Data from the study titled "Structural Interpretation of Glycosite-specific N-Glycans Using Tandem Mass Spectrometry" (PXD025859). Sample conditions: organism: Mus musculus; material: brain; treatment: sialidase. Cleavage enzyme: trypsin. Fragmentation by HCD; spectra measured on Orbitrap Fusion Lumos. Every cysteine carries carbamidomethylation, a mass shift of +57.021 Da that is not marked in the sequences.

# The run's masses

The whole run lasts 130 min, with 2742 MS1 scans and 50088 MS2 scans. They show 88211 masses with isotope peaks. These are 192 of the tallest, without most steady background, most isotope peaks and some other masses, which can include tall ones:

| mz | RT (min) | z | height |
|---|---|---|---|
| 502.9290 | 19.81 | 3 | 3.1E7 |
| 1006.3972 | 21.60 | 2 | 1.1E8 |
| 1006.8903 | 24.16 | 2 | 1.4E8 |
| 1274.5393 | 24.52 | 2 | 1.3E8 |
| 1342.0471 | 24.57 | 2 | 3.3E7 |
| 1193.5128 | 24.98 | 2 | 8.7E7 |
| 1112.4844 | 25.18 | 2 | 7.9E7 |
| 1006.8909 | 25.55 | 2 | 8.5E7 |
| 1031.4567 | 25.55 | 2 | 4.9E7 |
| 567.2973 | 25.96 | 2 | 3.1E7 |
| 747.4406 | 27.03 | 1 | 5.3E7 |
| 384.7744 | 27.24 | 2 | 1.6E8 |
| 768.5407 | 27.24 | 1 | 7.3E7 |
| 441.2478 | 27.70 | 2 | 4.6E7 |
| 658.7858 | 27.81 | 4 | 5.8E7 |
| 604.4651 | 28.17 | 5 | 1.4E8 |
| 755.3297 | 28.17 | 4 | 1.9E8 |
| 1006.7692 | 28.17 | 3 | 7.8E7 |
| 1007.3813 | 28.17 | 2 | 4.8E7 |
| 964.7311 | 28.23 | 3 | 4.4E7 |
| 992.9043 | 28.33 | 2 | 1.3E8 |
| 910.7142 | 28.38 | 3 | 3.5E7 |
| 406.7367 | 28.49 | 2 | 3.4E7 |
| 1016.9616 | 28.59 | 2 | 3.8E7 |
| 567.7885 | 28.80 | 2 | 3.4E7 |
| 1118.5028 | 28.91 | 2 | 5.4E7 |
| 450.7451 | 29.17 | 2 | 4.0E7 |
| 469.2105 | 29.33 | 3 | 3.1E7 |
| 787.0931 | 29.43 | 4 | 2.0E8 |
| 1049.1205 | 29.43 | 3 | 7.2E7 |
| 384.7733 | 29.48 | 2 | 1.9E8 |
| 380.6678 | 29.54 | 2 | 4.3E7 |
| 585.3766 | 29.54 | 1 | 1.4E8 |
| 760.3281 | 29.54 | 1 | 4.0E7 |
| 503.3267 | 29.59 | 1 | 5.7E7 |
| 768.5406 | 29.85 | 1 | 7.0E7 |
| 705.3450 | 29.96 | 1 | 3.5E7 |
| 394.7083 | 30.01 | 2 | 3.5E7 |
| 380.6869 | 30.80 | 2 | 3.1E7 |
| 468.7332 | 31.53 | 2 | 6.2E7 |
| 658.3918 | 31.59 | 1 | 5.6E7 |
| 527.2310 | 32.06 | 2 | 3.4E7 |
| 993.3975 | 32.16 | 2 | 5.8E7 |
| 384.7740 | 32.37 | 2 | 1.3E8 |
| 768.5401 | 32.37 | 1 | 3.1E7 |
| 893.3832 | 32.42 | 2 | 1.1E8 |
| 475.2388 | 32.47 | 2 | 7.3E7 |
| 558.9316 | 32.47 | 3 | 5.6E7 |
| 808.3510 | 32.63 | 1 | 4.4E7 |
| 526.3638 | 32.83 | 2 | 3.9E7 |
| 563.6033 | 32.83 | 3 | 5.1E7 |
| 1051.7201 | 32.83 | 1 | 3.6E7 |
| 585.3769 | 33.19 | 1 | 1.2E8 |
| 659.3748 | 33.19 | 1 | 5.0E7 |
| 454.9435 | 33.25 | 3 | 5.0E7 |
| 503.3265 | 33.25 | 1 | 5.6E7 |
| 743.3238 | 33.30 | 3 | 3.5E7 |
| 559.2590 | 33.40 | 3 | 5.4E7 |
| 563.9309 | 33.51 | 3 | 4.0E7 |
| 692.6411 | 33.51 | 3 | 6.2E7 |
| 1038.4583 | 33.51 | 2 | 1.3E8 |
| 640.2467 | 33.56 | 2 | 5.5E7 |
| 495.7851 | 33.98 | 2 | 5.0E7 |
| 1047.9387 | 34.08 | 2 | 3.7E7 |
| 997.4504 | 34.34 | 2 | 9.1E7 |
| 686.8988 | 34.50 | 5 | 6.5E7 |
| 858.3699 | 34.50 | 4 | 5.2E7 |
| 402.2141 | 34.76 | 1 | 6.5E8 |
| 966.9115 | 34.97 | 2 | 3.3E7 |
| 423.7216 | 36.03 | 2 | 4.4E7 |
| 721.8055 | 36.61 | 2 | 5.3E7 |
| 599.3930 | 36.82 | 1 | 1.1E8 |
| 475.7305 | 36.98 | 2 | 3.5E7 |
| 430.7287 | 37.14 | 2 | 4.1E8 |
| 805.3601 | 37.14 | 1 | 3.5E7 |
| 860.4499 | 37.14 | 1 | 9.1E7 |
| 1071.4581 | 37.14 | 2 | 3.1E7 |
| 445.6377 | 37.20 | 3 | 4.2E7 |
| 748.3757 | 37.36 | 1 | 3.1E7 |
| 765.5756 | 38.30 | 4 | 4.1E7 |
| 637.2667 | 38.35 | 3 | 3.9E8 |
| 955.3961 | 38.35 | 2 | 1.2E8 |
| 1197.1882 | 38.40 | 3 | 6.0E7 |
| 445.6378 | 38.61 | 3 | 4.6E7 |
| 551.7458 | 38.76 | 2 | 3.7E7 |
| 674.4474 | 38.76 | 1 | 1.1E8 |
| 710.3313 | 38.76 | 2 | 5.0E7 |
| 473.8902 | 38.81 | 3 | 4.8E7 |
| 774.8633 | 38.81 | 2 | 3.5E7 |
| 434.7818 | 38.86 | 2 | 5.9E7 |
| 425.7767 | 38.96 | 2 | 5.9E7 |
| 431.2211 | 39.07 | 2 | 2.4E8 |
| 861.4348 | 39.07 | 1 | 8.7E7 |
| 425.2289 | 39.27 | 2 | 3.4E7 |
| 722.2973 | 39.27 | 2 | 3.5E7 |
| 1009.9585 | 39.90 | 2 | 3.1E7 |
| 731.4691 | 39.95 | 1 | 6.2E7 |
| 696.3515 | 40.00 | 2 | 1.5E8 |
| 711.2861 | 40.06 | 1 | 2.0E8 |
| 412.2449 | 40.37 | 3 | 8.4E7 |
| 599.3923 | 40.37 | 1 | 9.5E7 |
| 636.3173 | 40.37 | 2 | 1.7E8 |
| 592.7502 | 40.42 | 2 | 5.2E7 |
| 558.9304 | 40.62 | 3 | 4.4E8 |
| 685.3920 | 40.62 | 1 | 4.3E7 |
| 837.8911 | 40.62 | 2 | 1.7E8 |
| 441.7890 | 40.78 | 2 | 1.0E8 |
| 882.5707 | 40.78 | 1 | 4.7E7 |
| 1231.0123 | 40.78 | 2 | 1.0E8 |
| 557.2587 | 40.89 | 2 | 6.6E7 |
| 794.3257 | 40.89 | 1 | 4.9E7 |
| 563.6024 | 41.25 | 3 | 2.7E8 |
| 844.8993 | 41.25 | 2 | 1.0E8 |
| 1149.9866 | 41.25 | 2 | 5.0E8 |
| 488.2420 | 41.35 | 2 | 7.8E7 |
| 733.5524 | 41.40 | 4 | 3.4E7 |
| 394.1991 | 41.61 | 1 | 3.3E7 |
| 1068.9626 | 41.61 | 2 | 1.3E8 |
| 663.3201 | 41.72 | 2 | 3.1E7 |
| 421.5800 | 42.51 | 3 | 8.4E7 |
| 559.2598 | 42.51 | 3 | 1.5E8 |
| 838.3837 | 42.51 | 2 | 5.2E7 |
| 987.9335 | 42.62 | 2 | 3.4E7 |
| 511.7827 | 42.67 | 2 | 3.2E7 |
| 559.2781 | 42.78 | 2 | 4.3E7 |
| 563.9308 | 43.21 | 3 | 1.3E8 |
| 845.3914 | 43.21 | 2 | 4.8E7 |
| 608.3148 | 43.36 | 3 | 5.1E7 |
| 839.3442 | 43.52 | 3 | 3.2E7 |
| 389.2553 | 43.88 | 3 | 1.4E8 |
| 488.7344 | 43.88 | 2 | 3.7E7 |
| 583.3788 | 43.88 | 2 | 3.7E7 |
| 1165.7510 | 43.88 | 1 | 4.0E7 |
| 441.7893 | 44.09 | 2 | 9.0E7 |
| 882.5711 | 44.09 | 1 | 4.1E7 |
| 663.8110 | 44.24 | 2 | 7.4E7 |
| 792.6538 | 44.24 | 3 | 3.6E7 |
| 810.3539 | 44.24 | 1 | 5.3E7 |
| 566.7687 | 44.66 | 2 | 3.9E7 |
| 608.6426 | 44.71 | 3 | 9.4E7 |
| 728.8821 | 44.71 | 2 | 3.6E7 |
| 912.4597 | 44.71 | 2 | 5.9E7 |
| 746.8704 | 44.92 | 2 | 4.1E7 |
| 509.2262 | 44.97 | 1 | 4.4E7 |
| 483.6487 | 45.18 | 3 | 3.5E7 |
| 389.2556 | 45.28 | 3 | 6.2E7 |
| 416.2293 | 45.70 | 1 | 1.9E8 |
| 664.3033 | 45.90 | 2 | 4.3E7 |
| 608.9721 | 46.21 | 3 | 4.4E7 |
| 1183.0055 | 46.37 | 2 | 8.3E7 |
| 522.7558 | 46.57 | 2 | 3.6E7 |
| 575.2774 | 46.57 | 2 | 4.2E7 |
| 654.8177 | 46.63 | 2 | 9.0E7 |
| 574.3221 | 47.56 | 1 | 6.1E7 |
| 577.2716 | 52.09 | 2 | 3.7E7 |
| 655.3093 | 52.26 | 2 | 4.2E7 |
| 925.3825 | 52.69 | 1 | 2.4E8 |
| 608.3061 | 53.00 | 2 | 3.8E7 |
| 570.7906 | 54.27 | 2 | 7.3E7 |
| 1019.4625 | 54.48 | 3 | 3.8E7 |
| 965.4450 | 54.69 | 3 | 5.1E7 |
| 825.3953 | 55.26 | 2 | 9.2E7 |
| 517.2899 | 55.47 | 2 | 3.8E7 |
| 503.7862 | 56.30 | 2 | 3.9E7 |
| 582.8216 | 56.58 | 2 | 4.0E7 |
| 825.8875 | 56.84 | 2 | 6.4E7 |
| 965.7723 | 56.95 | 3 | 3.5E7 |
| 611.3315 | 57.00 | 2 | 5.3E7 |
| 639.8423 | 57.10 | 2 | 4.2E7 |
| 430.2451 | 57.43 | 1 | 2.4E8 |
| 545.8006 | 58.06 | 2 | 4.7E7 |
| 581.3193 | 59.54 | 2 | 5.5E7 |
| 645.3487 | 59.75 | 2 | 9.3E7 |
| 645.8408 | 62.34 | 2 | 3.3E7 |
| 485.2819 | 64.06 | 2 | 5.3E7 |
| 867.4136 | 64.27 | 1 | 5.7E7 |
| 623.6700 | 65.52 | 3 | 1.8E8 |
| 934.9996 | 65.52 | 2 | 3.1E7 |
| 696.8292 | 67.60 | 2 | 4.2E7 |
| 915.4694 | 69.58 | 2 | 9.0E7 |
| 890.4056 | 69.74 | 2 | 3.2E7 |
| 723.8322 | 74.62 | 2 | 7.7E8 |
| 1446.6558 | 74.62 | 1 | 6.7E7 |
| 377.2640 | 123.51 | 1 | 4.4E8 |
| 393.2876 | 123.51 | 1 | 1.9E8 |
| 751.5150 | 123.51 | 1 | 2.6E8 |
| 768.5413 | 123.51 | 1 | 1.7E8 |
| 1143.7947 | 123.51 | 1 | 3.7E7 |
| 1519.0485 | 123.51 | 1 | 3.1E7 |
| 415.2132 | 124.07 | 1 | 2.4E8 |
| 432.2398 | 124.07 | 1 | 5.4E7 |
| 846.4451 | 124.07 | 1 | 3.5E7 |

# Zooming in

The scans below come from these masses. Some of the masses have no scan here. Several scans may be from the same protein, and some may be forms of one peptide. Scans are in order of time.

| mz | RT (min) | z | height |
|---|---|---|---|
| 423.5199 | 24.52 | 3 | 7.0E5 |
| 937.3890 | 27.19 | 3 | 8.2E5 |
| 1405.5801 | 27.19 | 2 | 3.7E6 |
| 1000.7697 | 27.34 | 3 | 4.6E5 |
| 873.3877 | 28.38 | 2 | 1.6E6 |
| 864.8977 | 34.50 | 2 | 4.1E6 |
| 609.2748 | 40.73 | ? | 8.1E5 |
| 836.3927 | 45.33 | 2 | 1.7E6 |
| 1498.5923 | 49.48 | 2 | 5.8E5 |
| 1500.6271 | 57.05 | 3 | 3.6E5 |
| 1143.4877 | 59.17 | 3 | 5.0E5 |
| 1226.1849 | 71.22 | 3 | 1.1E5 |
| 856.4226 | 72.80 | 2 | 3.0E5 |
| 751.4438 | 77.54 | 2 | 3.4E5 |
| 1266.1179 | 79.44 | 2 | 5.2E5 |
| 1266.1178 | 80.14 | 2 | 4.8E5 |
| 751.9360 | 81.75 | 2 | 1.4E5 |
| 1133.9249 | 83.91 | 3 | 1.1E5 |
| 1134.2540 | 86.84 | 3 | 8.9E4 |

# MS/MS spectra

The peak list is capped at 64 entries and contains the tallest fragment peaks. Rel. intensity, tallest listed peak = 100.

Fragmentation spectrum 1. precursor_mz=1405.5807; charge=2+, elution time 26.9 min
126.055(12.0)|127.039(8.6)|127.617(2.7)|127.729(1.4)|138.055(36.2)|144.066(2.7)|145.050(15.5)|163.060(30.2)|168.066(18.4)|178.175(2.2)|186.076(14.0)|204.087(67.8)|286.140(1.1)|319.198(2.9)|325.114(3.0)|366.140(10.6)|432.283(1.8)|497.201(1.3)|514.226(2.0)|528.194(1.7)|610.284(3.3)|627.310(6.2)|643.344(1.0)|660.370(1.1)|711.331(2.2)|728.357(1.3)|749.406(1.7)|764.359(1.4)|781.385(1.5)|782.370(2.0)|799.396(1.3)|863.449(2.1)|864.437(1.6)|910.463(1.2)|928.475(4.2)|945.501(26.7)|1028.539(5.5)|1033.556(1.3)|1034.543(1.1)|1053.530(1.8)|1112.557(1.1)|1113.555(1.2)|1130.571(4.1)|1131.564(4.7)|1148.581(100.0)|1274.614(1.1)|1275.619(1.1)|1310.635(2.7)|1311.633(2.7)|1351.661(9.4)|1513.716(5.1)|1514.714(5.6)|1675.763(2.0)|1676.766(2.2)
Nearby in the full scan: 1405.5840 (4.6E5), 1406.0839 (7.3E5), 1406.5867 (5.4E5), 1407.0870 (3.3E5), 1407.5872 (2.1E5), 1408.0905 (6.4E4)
Proposed peptide: DAVNNITAK carrying about 1865 Da of N-glycan of unsettled composition
Estimated confidence: 90%
Protein: Voltage-dependent calcium channel subunit alpha-2/delta-1 (Cacna2d1, O08532)
Peaks accounted for:
Y1 1148.581
ox HexNAc 204.087
ox HexNAc fragment 138.055
Y0 945.501
ox HexNAc-2H2O 168.066
ox HexNAc-H2O 186.076
ox HexHexNAc 366.140
Y2 1351.661
b6 627.310
Y3 M+1 1514.714
Y3 1513.716
b6-NH3 610.284
y3 319.198
ox HexNAc fragment 144.066
Y4 M+1 1676.766
b7-NH3 711.331
b8-NH3 782.370
b5 514.226
Y4 1675.763
y4 432.283
ox Hex2HexNAc 528.194
b8-H2O 781.385
b7 728.357
b8 799.396
b5-NH3 497.201
y6 660.370
b3 286.140
y6-NH3 643.344

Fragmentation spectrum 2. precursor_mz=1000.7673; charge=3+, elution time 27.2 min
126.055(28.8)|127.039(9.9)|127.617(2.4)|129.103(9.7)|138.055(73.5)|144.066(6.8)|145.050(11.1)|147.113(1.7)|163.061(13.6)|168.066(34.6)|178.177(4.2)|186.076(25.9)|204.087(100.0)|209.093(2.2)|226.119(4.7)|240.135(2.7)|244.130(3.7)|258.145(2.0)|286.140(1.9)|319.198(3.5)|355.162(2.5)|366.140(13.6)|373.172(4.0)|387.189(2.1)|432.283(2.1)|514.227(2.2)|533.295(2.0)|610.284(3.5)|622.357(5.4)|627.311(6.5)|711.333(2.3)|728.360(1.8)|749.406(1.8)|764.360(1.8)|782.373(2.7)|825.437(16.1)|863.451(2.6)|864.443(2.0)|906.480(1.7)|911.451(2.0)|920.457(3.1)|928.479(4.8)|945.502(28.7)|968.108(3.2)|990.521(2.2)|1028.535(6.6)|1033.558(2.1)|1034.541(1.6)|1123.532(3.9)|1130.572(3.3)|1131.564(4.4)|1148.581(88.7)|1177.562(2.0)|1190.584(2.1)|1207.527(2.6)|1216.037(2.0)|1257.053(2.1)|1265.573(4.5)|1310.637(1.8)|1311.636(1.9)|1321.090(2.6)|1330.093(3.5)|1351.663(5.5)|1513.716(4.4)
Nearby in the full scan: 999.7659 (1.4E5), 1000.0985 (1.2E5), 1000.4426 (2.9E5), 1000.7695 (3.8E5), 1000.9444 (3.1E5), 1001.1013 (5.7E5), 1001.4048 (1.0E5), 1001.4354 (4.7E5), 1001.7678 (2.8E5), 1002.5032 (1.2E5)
Proposed peptide: DAVNNITAK with an N-glycan of about 2054 Da, composition not settled, taking the precursor as the M+1 isotope peak
Estimated confidence: 90%
Protein: Voltage-dependent calcium channel subunit alpha-2/delta-1 (Cacna2d1, O08532)
Peaks accounted for:
ox HexNAc 204.087
Y1 1148.581
ox HexNAc fragment 138.055
ox HexNAc-2H2O 168.066
Y0 945.502
ox HexNAc-H2O 186.076
ox HexHexNAc 366.140
y1-H2O 129.103
ox HexNAc fragment 144.066
b6 627.311
Y2 1351.663
Y3 1513.716
y3 319.198
b6-NH3 610.284
b8-NH3 782.373
b7-NH3 711.333
b5 514.227
y4 432.283
a3 258.145
b3 286.140
b7 728.360
y1 147.113

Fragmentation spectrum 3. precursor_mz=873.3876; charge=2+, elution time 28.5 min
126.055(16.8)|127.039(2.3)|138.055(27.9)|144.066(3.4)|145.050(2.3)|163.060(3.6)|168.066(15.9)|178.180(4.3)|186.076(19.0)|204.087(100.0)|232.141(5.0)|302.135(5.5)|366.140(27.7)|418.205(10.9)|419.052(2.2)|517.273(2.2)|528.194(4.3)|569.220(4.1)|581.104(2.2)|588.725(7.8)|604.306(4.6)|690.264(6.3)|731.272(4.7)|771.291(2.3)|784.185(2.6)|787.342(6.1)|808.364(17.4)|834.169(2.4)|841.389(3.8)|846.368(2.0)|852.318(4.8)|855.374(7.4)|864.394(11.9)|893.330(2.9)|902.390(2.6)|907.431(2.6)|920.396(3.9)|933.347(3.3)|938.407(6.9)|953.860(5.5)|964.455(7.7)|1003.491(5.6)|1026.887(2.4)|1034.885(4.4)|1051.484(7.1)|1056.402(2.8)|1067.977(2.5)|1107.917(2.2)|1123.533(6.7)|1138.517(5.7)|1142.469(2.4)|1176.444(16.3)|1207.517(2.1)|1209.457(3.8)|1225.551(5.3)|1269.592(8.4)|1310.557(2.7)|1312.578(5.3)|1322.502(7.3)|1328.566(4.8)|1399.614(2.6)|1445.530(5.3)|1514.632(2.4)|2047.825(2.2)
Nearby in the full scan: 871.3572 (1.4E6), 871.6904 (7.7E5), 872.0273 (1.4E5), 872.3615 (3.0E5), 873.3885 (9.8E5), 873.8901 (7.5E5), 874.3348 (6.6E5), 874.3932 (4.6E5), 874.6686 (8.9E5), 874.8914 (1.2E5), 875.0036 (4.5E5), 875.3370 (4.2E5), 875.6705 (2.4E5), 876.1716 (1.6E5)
Proposed peptide: ATSSSSSSSGVGM(ox)SVGQ(deam)GR
Estimated confidence: 98%
Protein: Lamin-B2 (Lmnb2, P21619)
Peaks accounted for:
y8 808.364
y4 418.205
y10 964.455
y11 1051.484
b11 938.407
y17 2+ 787.342
y12 1138.517
y13 1225.551
y14 1312.578
y2 232.141
b15 1328.566
y6 604.306
b11-H2O 920.396
precursor-CH4SO 2+ 841.389
b15-H2O 1310.557
y9 907.431
y15 1399.614
b13 1142.469
b17 1514.632
y5 517.273

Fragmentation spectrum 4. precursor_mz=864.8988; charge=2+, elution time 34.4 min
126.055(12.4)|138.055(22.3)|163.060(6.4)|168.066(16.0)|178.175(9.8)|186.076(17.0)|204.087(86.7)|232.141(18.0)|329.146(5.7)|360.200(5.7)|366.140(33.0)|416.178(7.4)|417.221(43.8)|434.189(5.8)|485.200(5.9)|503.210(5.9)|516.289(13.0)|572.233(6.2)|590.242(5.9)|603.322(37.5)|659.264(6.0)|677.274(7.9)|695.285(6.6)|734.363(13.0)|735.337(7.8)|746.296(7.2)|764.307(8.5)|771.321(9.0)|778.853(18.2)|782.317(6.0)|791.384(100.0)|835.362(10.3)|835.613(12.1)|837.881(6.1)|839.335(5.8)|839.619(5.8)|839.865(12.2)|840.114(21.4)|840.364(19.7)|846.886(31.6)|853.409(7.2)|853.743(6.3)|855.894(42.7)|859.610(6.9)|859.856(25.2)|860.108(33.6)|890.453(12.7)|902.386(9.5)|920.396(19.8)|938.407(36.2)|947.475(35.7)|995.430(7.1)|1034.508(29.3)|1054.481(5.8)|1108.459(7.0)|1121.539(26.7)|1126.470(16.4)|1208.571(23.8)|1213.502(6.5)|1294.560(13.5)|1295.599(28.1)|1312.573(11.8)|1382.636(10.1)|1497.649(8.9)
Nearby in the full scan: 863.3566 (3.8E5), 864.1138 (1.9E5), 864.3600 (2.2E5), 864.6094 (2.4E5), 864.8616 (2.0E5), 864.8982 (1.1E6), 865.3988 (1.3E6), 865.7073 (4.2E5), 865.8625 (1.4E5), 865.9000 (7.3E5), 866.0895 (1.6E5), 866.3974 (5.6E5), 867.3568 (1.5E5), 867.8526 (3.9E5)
Against scan 3, the neutral mass is about 16.98 Da lighter. The peaks in common include scan 3's b11 and y2. Moved by the same mass: that scan's b17 to 1497.649, y8 to 791.384, y9 to 890.453, y10 to 947.475, y11 to 1034.508.
Proposed peptide: ATSSSSSSSGVGMSVGQGR
Estimated confidence: 99%
Protein: Lamin-B2 (Lmnb2, P21619)
Peaks accounted for:
y8 791.384
y4 417.221
precursor-H2O 2+ 855.894
y6 603.322
b11 938.407
y10 947.475
y11 1034.508
y14 1295.599
y12 1121.539
y13 1208.571
b11-H2O 920.396
y17 2+ 778.853
y2 232.141
b13 1126.470
b15-H2O 1294.560
y5 516.289
y7 734.363
y9 890.453
b15 1312.573
y15 1382.636
b17 1497.649
b9-H2O 764.307
b8-H2O 677.274
y16 2+ 735.337
b5-H2O 416.178
b12 995.430
b13-H2O 1108.459
b8 695.285
b14 1213.502
b9 782.317
b6-H2O 503.210
b7-H2O 590.242
b10 839.335
b5 434.189
b4-H2O 329.146
y3 360.200

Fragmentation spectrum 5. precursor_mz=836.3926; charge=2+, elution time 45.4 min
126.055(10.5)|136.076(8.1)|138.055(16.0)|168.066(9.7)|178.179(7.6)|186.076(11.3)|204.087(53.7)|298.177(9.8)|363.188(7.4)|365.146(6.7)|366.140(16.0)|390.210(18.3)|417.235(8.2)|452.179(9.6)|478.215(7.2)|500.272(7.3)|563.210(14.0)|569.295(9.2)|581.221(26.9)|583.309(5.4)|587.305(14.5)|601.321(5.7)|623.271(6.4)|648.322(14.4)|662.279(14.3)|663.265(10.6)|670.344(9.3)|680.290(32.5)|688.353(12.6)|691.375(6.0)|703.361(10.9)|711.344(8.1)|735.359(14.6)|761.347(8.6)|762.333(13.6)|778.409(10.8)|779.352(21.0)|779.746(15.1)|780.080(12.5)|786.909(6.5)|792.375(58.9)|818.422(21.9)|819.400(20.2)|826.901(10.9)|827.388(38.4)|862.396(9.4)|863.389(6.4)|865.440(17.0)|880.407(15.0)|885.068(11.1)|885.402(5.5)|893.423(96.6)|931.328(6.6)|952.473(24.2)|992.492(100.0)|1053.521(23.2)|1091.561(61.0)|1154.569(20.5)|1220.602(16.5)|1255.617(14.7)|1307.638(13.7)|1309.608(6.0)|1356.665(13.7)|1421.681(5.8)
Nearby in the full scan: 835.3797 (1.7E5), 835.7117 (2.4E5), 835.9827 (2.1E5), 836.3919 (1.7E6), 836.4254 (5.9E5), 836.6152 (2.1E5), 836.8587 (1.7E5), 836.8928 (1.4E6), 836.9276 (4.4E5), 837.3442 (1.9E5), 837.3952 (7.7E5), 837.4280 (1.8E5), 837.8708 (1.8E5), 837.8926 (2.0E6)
Proposed peptide: YSNSEVVTGSGLDSQ(deam)K
Estimated confidence: 95%
Protein: Cytoplasmic FMR1-interacting protein 2 (Cyfip2, Q5SQX6)
Peaks accounted for:
y10 992.492
y9 893.423
y11 1091.561
y8 792.375
precursor-H2O 2+ 827.388
b6 680.290
b5 581.221
b7 779.352
y12 1220.602
b8 880.407
y7 735.359
y6 648.322
b6-H2O 662.279
b5-H2O 563.210
y13 1307.638
b7-NH3 762.333
b6-NH3 663.265
b4 452.179
b8-H2O 862.396
b7-H2O 761.347
y14 2+ 711.344
imm Y 136.076
y3 363.188
y4 478.215
b3 365.146
b8-NH3 863.389
y14 1421.681

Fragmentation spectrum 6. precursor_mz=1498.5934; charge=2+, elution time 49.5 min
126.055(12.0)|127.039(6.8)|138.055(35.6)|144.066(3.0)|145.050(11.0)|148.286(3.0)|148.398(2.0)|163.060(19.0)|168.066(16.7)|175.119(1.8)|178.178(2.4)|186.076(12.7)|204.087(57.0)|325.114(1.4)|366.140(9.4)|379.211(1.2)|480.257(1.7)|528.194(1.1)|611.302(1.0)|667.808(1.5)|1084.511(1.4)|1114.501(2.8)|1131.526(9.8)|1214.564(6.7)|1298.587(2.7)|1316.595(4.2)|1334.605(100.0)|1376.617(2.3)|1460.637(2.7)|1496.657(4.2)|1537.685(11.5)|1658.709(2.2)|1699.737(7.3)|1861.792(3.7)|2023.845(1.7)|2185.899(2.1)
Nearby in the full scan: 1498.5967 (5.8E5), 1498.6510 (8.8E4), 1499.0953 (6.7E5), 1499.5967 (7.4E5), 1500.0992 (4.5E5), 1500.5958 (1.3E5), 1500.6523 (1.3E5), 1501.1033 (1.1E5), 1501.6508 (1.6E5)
Proposed peptide: YSGVN(HexNAc2Hex9)MTGFR
Estimated confidence: 90%
Protein: Glutamate receptor ionotropic, kainate 2 (Grik2, P39087) (or a close relative)
Peaks accounted for:
Y1 1334.605
ox HexNAc 204.087
ox HexNAc fragment 138.055
ox HexNAc-2H2O 168.066
ox HexNAc-H2O 186.076
Y2 1537.685
Y0 1131.526
ox HexHexNAc 366.140
Y3 1699.737
Y4 1861.792
ox HexNAc fragment 144.066
y1 175.119
Y5 2023.845
y4 480.257
Y1 2+ 667.808
y3 379.211
ox Hex2HexNAc 528.194
y5 611.302

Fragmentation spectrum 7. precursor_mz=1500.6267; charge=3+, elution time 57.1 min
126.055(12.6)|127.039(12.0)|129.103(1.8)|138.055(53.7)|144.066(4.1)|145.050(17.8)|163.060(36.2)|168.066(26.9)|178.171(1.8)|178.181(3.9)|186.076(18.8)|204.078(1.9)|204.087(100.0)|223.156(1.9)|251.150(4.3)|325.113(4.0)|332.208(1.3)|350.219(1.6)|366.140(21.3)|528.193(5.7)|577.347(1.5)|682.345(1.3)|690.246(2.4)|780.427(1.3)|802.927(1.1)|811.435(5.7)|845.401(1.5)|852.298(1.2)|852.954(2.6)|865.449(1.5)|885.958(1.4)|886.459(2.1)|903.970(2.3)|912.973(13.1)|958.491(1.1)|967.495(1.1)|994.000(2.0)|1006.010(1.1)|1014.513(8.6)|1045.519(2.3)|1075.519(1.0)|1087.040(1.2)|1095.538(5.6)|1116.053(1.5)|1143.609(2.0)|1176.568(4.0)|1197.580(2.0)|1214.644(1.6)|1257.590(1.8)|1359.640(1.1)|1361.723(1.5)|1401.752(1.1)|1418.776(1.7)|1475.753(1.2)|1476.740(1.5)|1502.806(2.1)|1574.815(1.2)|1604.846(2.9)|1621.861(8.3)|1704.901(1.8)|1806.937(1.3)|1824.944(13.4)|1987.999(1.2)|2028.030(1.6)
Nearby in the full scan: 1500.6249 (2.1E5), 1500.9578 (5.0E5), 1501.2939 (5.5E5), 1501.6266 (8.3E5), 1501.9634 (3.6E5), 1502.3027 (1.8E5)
Proposed peptide: HLVNISLYAFNK, glycosylated (about 3081 Da of glycan, composition uncertain)
Estimated confidence: 90%
Protein: Voltage-dependent calcium channel subunit alpha-2/delta-1 (Cacna2d1, O08532)
Peaks accounted for:
ox HexNAc 204.087
ox HexNAc fragment 138.055
ox HexNAc-2H2O 168.066
ox HexHexNAc 366.140
ox HexNAc-H2O 186.076
Y2 1824.944
Y2 2+ 912.973
Y1 1621.861
Y1 2+ 811.435
ox Hex2HexNAc 528.193
b2 251.150
ox HexNAc fragment 144.066
Y3 2+ 994.000
a2 223.156
y1-H2O 129.103
Y0 1418.776
b3 350.219
b5 577.347
b3-H2O 332.208

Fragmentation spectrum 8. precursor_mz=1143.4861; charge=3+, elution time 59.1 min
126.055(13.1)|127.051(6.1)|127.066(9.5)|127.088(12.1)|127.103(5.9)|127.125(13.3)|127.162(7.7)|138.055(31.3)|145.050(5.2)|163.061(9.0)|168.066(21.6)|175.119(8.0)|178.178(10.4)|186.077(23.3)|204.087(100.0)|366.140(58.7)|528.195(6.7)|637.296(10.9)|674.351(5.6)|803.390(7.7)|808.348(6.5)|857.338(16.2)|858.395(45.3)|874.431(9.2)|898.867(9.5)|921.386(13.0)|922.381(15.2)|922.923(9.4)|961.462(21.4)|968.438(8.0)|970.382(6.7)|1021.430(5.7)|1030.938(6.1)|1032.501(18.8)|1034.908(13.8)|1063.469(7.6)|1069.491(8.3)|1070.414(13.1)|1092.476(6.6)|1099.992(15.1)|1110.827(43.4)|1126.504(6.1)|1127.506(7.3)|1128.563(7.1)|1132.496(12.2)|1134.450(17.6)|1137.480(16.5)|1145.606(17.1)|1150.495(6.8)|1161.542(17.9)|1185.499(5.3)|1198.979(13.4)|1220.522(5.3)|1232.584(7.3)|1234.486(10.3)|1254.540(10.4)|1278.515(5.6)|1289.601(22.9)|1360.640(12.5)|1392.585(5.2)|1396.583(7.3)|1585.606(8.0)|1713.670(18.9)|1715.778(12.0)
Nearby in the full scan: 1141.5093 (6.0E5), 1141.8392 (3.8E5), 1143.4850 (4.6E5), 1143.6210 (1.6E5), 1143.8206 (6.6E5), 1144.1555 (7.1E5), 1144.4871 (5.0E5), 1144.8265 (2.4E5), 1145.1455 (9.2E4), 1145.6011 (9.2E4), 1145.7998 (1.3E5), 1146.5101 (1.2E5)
Proposed peptide: PESVSHPEEAS(ph)PEEQPEEAGAEASAEEEQLR
Estimated confidence: 98%
Protein: F-box only protein 2 (Fbxo2, Q80UW2)
Peaks accounted for:
y16 2+ 858.395
precursor-H3PO4 3+ 1110.827
y12 1289.601
y8 961.462
b15 1713.670
y9 1032.501
y10 1161.542
b21 2+ 1134.450
precursor-H2O 3+ 1137.480
b15 2+ 857.338
y20 2+ 1099.992
b18 2+ 1034.908
b22 2+ 1198.979
y13 1360.640
b11-H3PO4 1132.496
y16 1715.778
b6 637.296
b23 2+ 1234.486
y7 874.431
y1 175.119
b14 1585.606
y6 803.390
b10 1063.469
y11 1232.584
y25 2+ 1396.583
b17 2+ 970.382
b15-H3PO4 2+ 808.348
b19-H3PO4 2+ 1021.430
y5 674.351
b23-H3PO4 2+ 1185.499

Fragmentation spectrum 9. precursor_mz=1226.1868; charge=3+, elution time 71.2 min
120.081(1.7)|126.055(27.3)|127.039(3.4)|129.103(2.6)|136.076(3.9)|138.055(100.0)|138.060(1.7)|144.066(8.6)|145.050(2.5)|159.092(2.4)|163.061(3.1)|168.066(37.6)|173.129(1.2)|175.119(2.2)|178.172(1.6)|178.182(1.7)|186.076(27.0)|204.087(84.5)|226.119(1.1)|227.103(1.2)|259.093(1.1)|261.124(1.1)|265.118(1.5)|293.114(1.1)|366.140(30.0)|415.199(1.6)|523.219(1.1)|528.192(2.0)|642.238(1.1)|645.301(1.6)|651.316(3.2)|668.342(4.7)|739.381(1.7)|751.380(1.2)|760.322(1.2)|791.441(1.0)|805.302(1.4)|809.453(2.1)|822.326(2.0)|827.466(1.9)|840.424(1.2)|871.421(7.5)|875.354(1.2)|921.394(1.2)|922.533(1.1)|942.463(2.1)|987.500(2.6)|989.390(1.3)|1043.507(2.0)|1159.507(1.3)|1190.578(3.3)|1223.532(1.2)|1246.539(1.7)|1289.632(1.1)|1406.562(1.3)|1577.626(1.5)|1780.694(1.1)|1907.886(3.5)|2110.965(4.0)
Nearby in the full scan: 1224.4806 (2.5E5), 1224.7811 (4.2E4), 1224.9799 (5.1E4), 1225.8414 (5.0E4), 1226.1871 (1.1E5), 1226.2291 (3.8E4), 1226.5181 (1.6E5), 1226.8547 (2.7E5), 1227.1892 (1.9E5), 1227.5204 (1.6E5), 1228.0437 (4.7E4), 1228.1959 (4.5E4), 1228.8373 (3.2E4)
Proposed peptide: SLDNDNYVFTAPYFNK carrying about 1769 Da of N-glycan of unsettled composition
Estimated confidence: 90%
Protein: Voltage-dependent calcium channel subunit alpha-2/delta-1 (Cacna2d1, O08532)
Peaks accounted for:
ox HexNAc fragment 138.055
ox HexNAc 204.087
ox HexNAc-2H2O 168.066
ox HexHexNAc 366.140
ox HexNAc-H2O 186.076
ox HexNAc fragment 144.066
y5 668.342
Y1 2110.965
imm Y 136.076
Y0 1907.886
y5-NH3 651.316
y8 987.500
y1-H2O 129.103
ox Hex2HexNAc 528.192
b7 822.326
y6 739.381
imm F 120.081
b7-NH3 805.302
b8 921.394
a2 173.129
y7 840.424
b11-NH3 1223.532
b6-NH3 642.238
PY internal 261.124

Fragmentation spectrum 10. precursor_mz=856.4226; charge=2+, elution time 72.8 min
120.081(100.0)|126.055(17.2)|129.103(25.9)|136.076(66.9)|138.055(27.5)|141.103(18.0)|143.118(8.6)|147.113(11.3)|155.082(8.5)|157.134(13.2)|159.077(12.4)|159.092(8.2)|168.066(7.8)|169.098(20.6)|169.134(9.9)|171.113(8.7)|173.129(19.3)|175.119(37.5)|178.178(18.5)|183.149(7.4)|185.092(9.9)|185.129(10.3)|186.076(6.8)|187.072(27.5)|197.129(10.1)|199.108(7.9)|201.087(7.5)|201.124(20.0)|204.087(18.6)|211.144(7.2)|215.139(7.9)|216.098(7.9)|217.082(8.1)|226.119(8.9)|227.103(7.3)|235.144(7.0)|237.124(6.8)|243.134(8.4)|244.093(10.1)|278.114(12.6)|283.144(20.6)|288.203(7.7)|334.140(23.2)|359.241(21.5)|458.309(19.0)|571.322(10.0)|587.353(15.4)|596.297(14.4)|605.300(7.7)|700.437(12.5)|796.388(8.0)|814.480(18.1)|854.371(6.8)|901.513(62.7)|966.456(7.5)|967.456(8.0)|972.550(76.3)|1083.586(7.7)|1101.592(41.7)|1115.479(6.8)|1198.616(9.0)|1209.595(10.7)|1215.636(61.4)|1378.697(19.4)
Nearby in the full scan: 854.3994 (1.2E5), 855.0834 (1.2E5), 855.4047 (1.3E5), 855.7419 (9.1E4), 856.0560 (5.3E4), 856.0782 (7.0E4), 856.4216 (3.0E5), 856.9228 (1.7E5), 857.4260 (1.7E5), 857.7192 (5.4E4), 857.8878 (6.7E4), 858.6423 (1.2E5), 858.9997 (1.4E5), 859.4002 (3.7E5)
Proposed peptide: GEFYNEASNLQ(deam)VAIR
Estimated confidence: 99%
Protein: NADH dehydrogenase [ubiquinone] flavoprotein 1, mitochondrial (Ndufv1, Q91YT0)
Peaks accounted for:
imm F 120.081
y9 972.550
imm Y 136.076
y8 901.513
y11 1215.636
y10 1101.592
y1 175.119
b2 187.072
b3 334.140
y3 359.241
y12 1378.697
y4 458.309
y7 814.480
y5 587.353
AI-CO internal 157.134
YN internal 278.114
y6 700.437
a2 159.077
AI internal 185.129
NE internal 244.093
y11-NH3 1198.616
VA internal 171.113
VA-CO internal 143.118
LQ(deam) internal 243.134
LQ(deam)-CO internal 215.139
NE-CO internal 216.098
y2 288.203
y10-H2O 1083.586
EA internal 201.087

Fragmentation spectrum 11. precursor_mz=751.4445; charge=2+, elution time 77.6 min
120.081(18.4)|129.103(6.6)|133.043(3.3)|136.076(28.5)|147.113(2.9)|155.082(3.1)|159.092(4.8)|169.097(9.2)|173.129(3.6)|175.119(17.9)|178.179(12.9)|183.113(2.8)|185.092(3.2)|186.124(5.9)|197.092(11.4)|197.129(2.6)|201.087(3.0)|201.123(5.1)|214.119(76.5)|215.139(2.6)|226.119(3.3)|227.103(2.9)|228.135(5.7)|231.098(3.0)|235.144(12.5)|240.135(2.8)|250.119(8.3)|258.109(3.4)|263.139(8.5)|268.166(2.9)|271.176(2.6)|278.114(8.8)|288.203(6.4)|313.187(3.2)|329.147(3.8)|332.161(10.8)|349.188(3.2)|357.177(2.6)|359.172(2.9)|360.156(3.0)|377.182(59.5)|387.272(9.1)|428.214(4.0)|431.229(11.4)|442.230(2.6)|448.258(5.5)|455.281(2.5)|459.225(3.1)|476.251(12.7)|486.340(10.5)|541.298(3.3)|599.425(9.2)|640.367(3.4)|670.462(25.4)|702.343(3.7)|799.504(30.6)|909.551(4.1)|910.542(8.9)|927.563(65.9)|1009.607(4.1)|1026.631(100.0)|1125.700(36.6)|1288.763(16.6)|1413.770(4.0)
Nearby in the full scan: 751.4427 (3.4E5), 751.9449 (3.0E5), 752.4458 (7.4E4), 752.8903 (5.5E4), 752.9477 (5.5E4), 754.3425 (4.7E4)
Proposed peptide: VNYVVQEAIVVIR
Estimated confidence: 99%
Protein: AP-2 complex subunit beta (Ap2b1, Q9DBG3)
Peaks accounted for:
y9 1026.631
b2 214.119
y8 927.563
b3 377.182
y10 1125.700
y7 799.504
imm Y 136.076
y6 670.462
y1 175.119
y11 1288.763
b4 476.251
YV-CO internal 235.144
b2-NH3 197.092
y4 486.340
y5 599.425
y3 387.272
y8-NH3 910.542
NY internal 278.114
YV internal 263.139
NY-CO internal 250.119
y2 288.203
a2 186.124
VQ internal 228.135
a4 448.258
y8-H2O 909.551
y9-NH3 1009.607
VQEA internal 428.214
QEA internal 329.147
QE internal 258.109
a3 349.188
b4-NH3 459.225
EA internal 201.087
b3-NH3 360.156
b3-H2O 359.172
y2-NH3 271.176
QEAI internal 442.230
VQE internal 357.177
y8-H2O 2+ 455.281

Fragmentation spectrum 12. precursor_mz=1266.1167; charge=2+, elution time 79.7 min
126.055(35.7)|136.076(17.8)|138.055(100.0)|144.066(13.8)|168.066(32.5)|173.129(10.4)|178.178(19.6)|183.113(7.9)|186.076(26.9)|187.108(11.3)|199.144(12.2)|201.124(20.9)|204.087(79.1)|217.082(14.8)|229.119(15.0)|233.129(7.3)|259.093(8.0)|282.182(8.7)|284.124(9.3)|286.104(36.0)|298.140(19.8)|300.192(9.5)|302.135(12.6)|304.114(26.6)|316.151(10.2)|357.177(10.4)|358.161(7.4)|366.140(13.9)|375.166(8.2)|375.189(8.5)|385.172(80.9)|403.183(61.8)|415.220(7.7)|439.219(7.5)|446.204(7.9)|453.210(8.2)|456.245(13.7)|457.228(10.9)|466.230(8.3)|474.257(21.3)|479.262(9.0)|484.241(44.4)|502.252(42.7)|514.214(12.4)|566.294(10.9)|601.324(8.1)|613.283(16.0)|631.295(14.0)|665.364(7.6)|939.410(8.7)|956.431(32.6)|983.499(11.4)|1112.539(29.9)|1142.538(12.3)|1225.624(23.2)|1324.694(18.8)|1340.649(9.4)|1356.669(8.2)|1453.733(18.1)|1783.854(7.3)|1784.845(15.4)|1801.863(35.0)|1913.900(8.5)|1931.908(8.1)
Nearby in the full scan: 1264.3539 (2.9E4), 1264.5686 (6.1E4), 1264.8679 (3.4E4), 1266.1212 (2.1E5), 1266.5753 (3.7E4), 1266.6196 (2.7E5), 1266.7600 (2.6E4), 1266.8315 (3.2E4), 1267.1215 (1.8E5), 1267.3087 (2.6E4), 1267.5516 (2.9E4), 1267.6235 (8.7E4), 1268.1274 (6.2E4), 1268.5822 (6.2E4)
Proposed peptide: TVVDSEGRTETTVTRHEADSSPR at M+1
Estimated confidence: 40%
Alternatives: something else (prob. 60%)
Protein: HCLS1-associated protein X-1 (HAX1, O00165, Homo sapiens), if the peptide is right
Peaks accounted for:
b5-H2O 484.241
b5 502.252
a5 474.257
b2 201.124
b6-H2O 613.283
b6 631.295
a2 173.129
b3 300.192
b3-H2O 282.182
b2-H2O 183.113
b4 415.220

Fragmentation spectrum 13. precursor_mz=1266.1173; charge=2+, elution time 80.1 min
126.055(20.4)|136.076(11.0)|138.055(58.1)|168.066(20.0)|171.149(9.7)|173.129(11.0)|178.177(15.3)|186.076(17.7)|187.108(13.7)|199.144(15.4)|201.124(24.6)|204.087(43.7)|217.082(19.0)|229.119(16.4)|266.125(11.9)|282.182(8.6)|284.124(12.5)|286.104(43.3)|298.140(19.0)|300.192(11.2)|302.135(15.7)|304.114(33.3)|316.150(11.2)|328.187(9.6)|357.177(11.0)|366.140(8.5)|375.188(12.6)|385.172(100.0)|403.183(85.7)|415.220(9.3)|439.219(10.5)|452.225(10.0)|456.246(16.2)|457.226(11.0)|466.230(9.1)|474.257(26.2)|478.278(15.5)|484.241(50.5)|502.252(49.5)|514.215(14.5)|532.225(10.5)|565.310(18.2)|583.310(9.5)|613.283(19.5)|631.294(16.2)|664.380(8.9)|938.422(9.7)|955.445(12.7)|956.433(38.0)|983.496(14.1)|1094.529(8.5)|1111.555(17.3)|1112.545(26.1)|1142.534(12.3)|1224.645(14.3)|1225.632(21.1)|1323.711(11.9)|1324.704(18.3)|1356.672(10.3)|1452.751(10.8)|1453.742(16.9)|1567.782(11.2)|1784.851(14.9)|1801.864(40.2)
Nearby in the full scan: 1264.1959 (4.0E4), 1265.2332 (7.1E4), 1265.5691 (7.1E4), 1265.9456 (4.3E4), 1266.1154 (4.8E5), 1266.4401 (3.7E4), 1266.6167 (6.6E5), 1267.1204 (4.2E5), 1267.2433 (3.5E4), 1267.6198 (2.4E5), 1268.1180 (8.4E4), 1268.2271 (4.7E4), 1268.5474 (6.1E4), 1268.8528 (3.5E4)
Proposed peptide: TVVDSEGRTETTVTRHEADSSPR at M+1
Estimated confidence: 35%
Alternatives: something else (prob. 65%)
Protein: HCLS1-associated protein X-1 (HAX1, O00165, Homo sapiens), if the peptide is right
Peaks accounted for:
b5-H2O 484.241
b5 502.252
a5 474.257
b2 201.124
b6-H2O 613.283
b6 631.294
b3 300.192
a2 173.129
b4 415.220
b3-H2O 282.182

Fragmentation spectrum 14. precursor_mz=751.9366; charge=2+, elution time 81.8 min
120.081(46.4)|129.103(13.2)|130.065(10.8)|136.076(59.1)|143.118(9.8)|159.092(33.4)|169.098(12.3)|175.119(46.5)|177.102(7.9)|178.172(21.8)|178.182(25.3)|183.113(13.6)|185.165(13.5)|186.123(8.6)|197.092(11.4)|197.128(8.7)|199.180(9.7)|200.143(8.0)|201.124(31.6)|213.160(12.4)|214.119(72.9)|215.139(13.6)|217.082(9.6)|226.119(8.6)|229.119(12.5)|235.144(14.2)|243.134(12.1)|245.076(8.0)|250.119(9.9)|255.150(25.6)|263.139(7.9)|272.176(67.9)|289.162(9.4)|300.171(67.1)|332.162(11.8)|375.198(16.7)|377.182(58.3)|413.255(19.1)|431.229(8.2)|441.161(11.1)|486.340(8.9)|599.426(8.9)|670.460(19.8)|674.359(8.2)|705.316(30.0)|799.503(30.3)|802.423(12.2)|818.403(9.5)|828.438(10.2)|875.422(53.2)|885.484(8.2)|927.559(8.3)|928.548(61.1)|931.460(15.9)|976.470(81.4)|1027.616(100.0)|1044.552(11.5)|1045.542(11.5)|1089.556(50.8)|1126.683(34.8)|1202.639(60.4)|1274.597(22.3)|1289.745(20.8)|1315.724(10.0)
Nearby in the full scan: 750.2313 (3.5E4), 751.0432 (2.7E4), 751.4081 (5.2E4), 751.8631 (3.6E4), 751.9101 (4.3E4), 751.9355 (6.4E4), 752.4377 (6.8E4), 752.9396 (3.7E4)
Relative to scan 11, the neutral mass is about 0.98 Da heavier. The peaks in common include that scan's b2, b3, y1, y4, y5, y6 and y7. Moved by the same mass: scan 11's y8 to 928.548, y9 to 1027.616, y10 to 1126.683, y11 to 1289.745.
Proposed peptide: VNYVVQ(deam)EAIVVIR
Estimated confidence: 99%
Protein: AP-2 complex subunit beta (Ap2b1, Q9DBG3)
Peaks accounted for:
y9 1027.616
b2 214.119
y8 928.548
imm Y 136.076
b3 377.182
y1 175.119
y10 1126.683
y7 799.503
y11 1289.745
y6 670.460
b2-NH3 197.092
y5 599.426
y4 486.340
a2 186.123

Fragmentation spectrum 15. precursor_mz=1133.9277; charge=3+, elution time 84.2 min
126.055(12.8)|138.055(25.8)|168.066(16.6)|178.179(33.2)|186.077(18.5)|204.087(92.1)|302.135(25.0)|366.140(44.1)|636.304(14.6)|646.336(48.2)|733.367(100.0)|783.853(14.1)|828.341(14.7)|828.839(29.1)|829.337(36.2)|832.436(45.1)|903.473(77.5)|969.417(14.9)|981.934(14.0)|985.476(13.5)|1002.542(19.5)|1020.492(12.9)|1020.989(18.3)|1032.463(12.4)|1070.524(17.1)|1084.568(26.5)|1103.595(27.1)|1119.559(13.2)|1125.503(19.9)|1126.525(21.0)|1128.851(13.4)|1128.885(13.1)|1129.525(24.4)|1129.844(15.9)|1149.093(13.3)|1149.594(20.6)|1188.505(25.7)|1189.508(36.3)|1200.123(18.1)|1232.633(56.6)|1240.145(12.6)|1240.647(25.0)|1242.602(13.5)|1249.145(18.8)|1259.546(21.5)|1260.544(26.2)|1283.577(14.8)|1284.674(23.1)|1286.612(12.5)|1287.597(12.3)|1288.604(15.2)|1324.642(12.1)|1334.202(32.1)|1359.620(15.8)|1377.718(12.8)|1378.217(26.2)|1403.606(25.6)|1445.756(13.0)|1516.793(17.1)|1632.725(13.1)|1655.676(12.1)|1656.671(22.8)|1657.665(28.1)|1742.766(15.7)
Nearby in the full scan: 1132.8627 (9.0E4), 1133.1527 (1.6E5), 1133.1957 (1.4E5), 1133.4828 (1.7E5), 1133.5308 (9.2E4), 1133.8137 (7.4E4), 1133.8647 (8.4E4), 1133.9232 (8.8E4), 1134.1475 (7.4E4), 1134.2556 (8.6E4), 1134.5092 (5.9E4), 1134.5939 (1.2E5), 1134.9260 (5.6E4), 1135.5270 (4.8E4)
Proposed peptide: LKPPFPADVGVFGCPTTVANVETVAVSPTICR
Estimated confidence: 90%
Protein: NADH dehydrogenase [ubiquinone] flavoprotein 1, mitochondrial (Ndufv1, Q91YT0)
Peaks accounted for:
y6 733.367
y8 903.473
y11 1232.633
y5 646.336
y7 832.436
b26 2+ 1334.202
y10 1103.595
b21 2+ 1084.568
b27 2+ M+1 1378.217
b24-NH3 2+ 1240.647
b25 2+ 1284.674
b22 2+ M+1 1149.594
y9 1002.542
b24 2+ 1249.145
y14 1516.793
b22 2+ 1149.093
y13 1445.756
b27 2+ 1377.718
b24-H2O 2+ 1240.145

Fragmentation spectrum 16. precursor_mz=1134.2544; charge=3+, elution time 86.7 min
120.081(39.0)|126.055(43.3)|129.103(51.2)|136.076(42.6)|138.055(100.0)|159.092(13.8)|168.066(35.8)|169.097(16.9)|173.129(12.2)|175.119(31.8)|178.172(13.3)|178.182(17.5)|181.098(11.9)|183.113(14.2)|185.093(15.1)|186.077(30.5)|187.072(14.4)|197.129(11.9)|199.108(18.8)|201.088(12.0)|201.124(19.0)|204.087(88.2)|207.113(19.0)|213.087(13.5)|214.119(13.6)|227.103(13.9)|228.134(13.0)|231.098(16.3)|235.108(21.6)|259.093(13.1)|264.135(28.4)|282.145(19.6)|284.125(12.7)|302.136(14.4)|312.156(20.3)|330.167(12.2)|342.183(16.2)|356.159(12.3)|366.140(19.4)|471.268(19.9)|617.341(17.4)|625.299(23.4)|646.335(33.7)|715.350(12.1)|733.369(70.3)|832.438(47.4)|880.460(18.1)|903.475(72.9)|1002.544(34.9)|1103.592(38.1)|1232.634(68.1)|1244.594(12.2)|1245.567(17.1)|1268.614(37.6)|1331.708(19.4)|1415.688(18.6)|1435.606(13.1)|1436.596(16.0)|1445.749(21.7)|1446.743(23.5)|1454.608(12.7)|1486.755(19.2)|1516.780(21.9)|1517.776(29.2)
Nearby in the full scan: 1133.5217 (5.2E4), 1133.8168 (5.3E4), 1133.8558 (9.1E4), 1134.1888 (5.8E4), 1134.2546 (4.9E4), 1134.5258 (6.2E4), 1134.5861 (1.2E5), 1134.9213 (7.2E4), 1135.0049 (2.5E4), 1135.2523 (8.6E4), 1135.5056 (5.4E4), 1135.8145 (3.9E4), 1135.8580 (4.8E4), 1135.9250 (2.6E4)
Proposed peptide: not identified

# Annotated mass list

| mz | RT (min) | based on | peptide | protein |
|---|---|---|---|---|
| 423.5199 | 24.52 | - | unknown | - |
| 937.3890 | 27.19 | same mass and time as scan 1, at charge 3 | DAVNNITAK, glycosylated (about 1865 Da of glycan, composition uncertain) | Cacna2d1 |
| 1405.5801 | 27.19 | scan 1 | DAVNNITAK carrying about 1865 Da of N-glycan of unsettled composition | Cacna2d1 |
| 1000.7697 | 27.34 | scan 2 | DAVNNITAK plus an N-glycan near 2054 Da; its composition is open, taking the precursor as the M+1 isotope peak | Cacna2d1 |
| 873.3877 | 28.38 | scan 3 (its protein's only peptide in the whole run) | ATSSSSSSSGVGM(ox)SVGQ(deam)GR | Lmnb2 (rests on one peptide) |
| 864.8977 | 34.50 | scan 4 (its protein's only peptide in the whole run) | ATSSSSSSSGVGMSVGQGR | Lmnb2 (rests on one peptide) |
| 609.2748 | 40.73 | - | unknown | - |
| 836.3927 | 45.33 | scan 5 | YSNSEVVTGSGLDSQ(deam)K | Cyfip2 |
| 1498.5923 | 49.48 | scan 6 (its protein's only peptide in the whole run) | YSGVN(HexNAc2Hex9)MTGFR | Grik2 (or a close relative) (rests on one peptide) |
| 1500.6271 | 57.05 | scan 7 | HLVNISLYAFNK plus an N-glycan near 3081 Da; its composition is open | Cacna2d1 |
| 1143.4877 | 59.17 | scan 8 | PESVSHPEEAS(ph)PEEQPEEAGAEASAEEEQLR | Fbxo2 |
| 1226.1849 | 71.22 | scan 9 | SLDNDNYVFTAPYFNK carrying about 1769 Da of N-glycan of unsettled composition | Cacna2d1 |
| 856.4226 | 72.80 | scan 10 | GEFYNEASNLQ(deam)VAIR | Ndufv1 |
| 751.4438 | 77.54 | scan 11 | VNYVVQEAIVVIR | Ap2b1 |
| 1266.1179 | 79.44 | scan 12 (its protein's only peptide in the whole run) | TVVDSEGRTETTVTRHEADSSPR at M+1 (only a guess) | HAX1, if the peptide is right (rests on one peptide) |
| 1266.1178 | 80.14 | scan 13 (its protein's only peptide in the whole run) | TVVDSEGRTETTVTRHEADSSPR at M+1 (only a guess) | HAX1, if the peptide is right (rests on one peptide) |
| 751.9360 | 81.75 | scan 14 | VNYVVQ(deam)EAIVVIR | Ap2b1 |
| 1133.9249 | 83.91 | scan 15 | LKPPFPADVGVFGCPTTVANVETVAVSPTICR | Ndufv1 |
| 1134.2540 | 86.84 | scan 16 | unknown | - |

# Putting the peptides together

- Scans 1, 2, 7 and 9: 3 peptides of Voltage-dependent calcium channel subunit alpha-2/delta-1 (Cacna2d1, O08532). These scans cover residues 320-328, 767-782 and 885-896 of its 1103 residues.
- Scans 10 and 15: 2 peptides of NADH dehydrogenase [ubiquinone] flavoprotein 1, mitochondrial (Ndufv1, Q91YT0). These scans cover residues 160-174 and 225-256 of its 464 residues.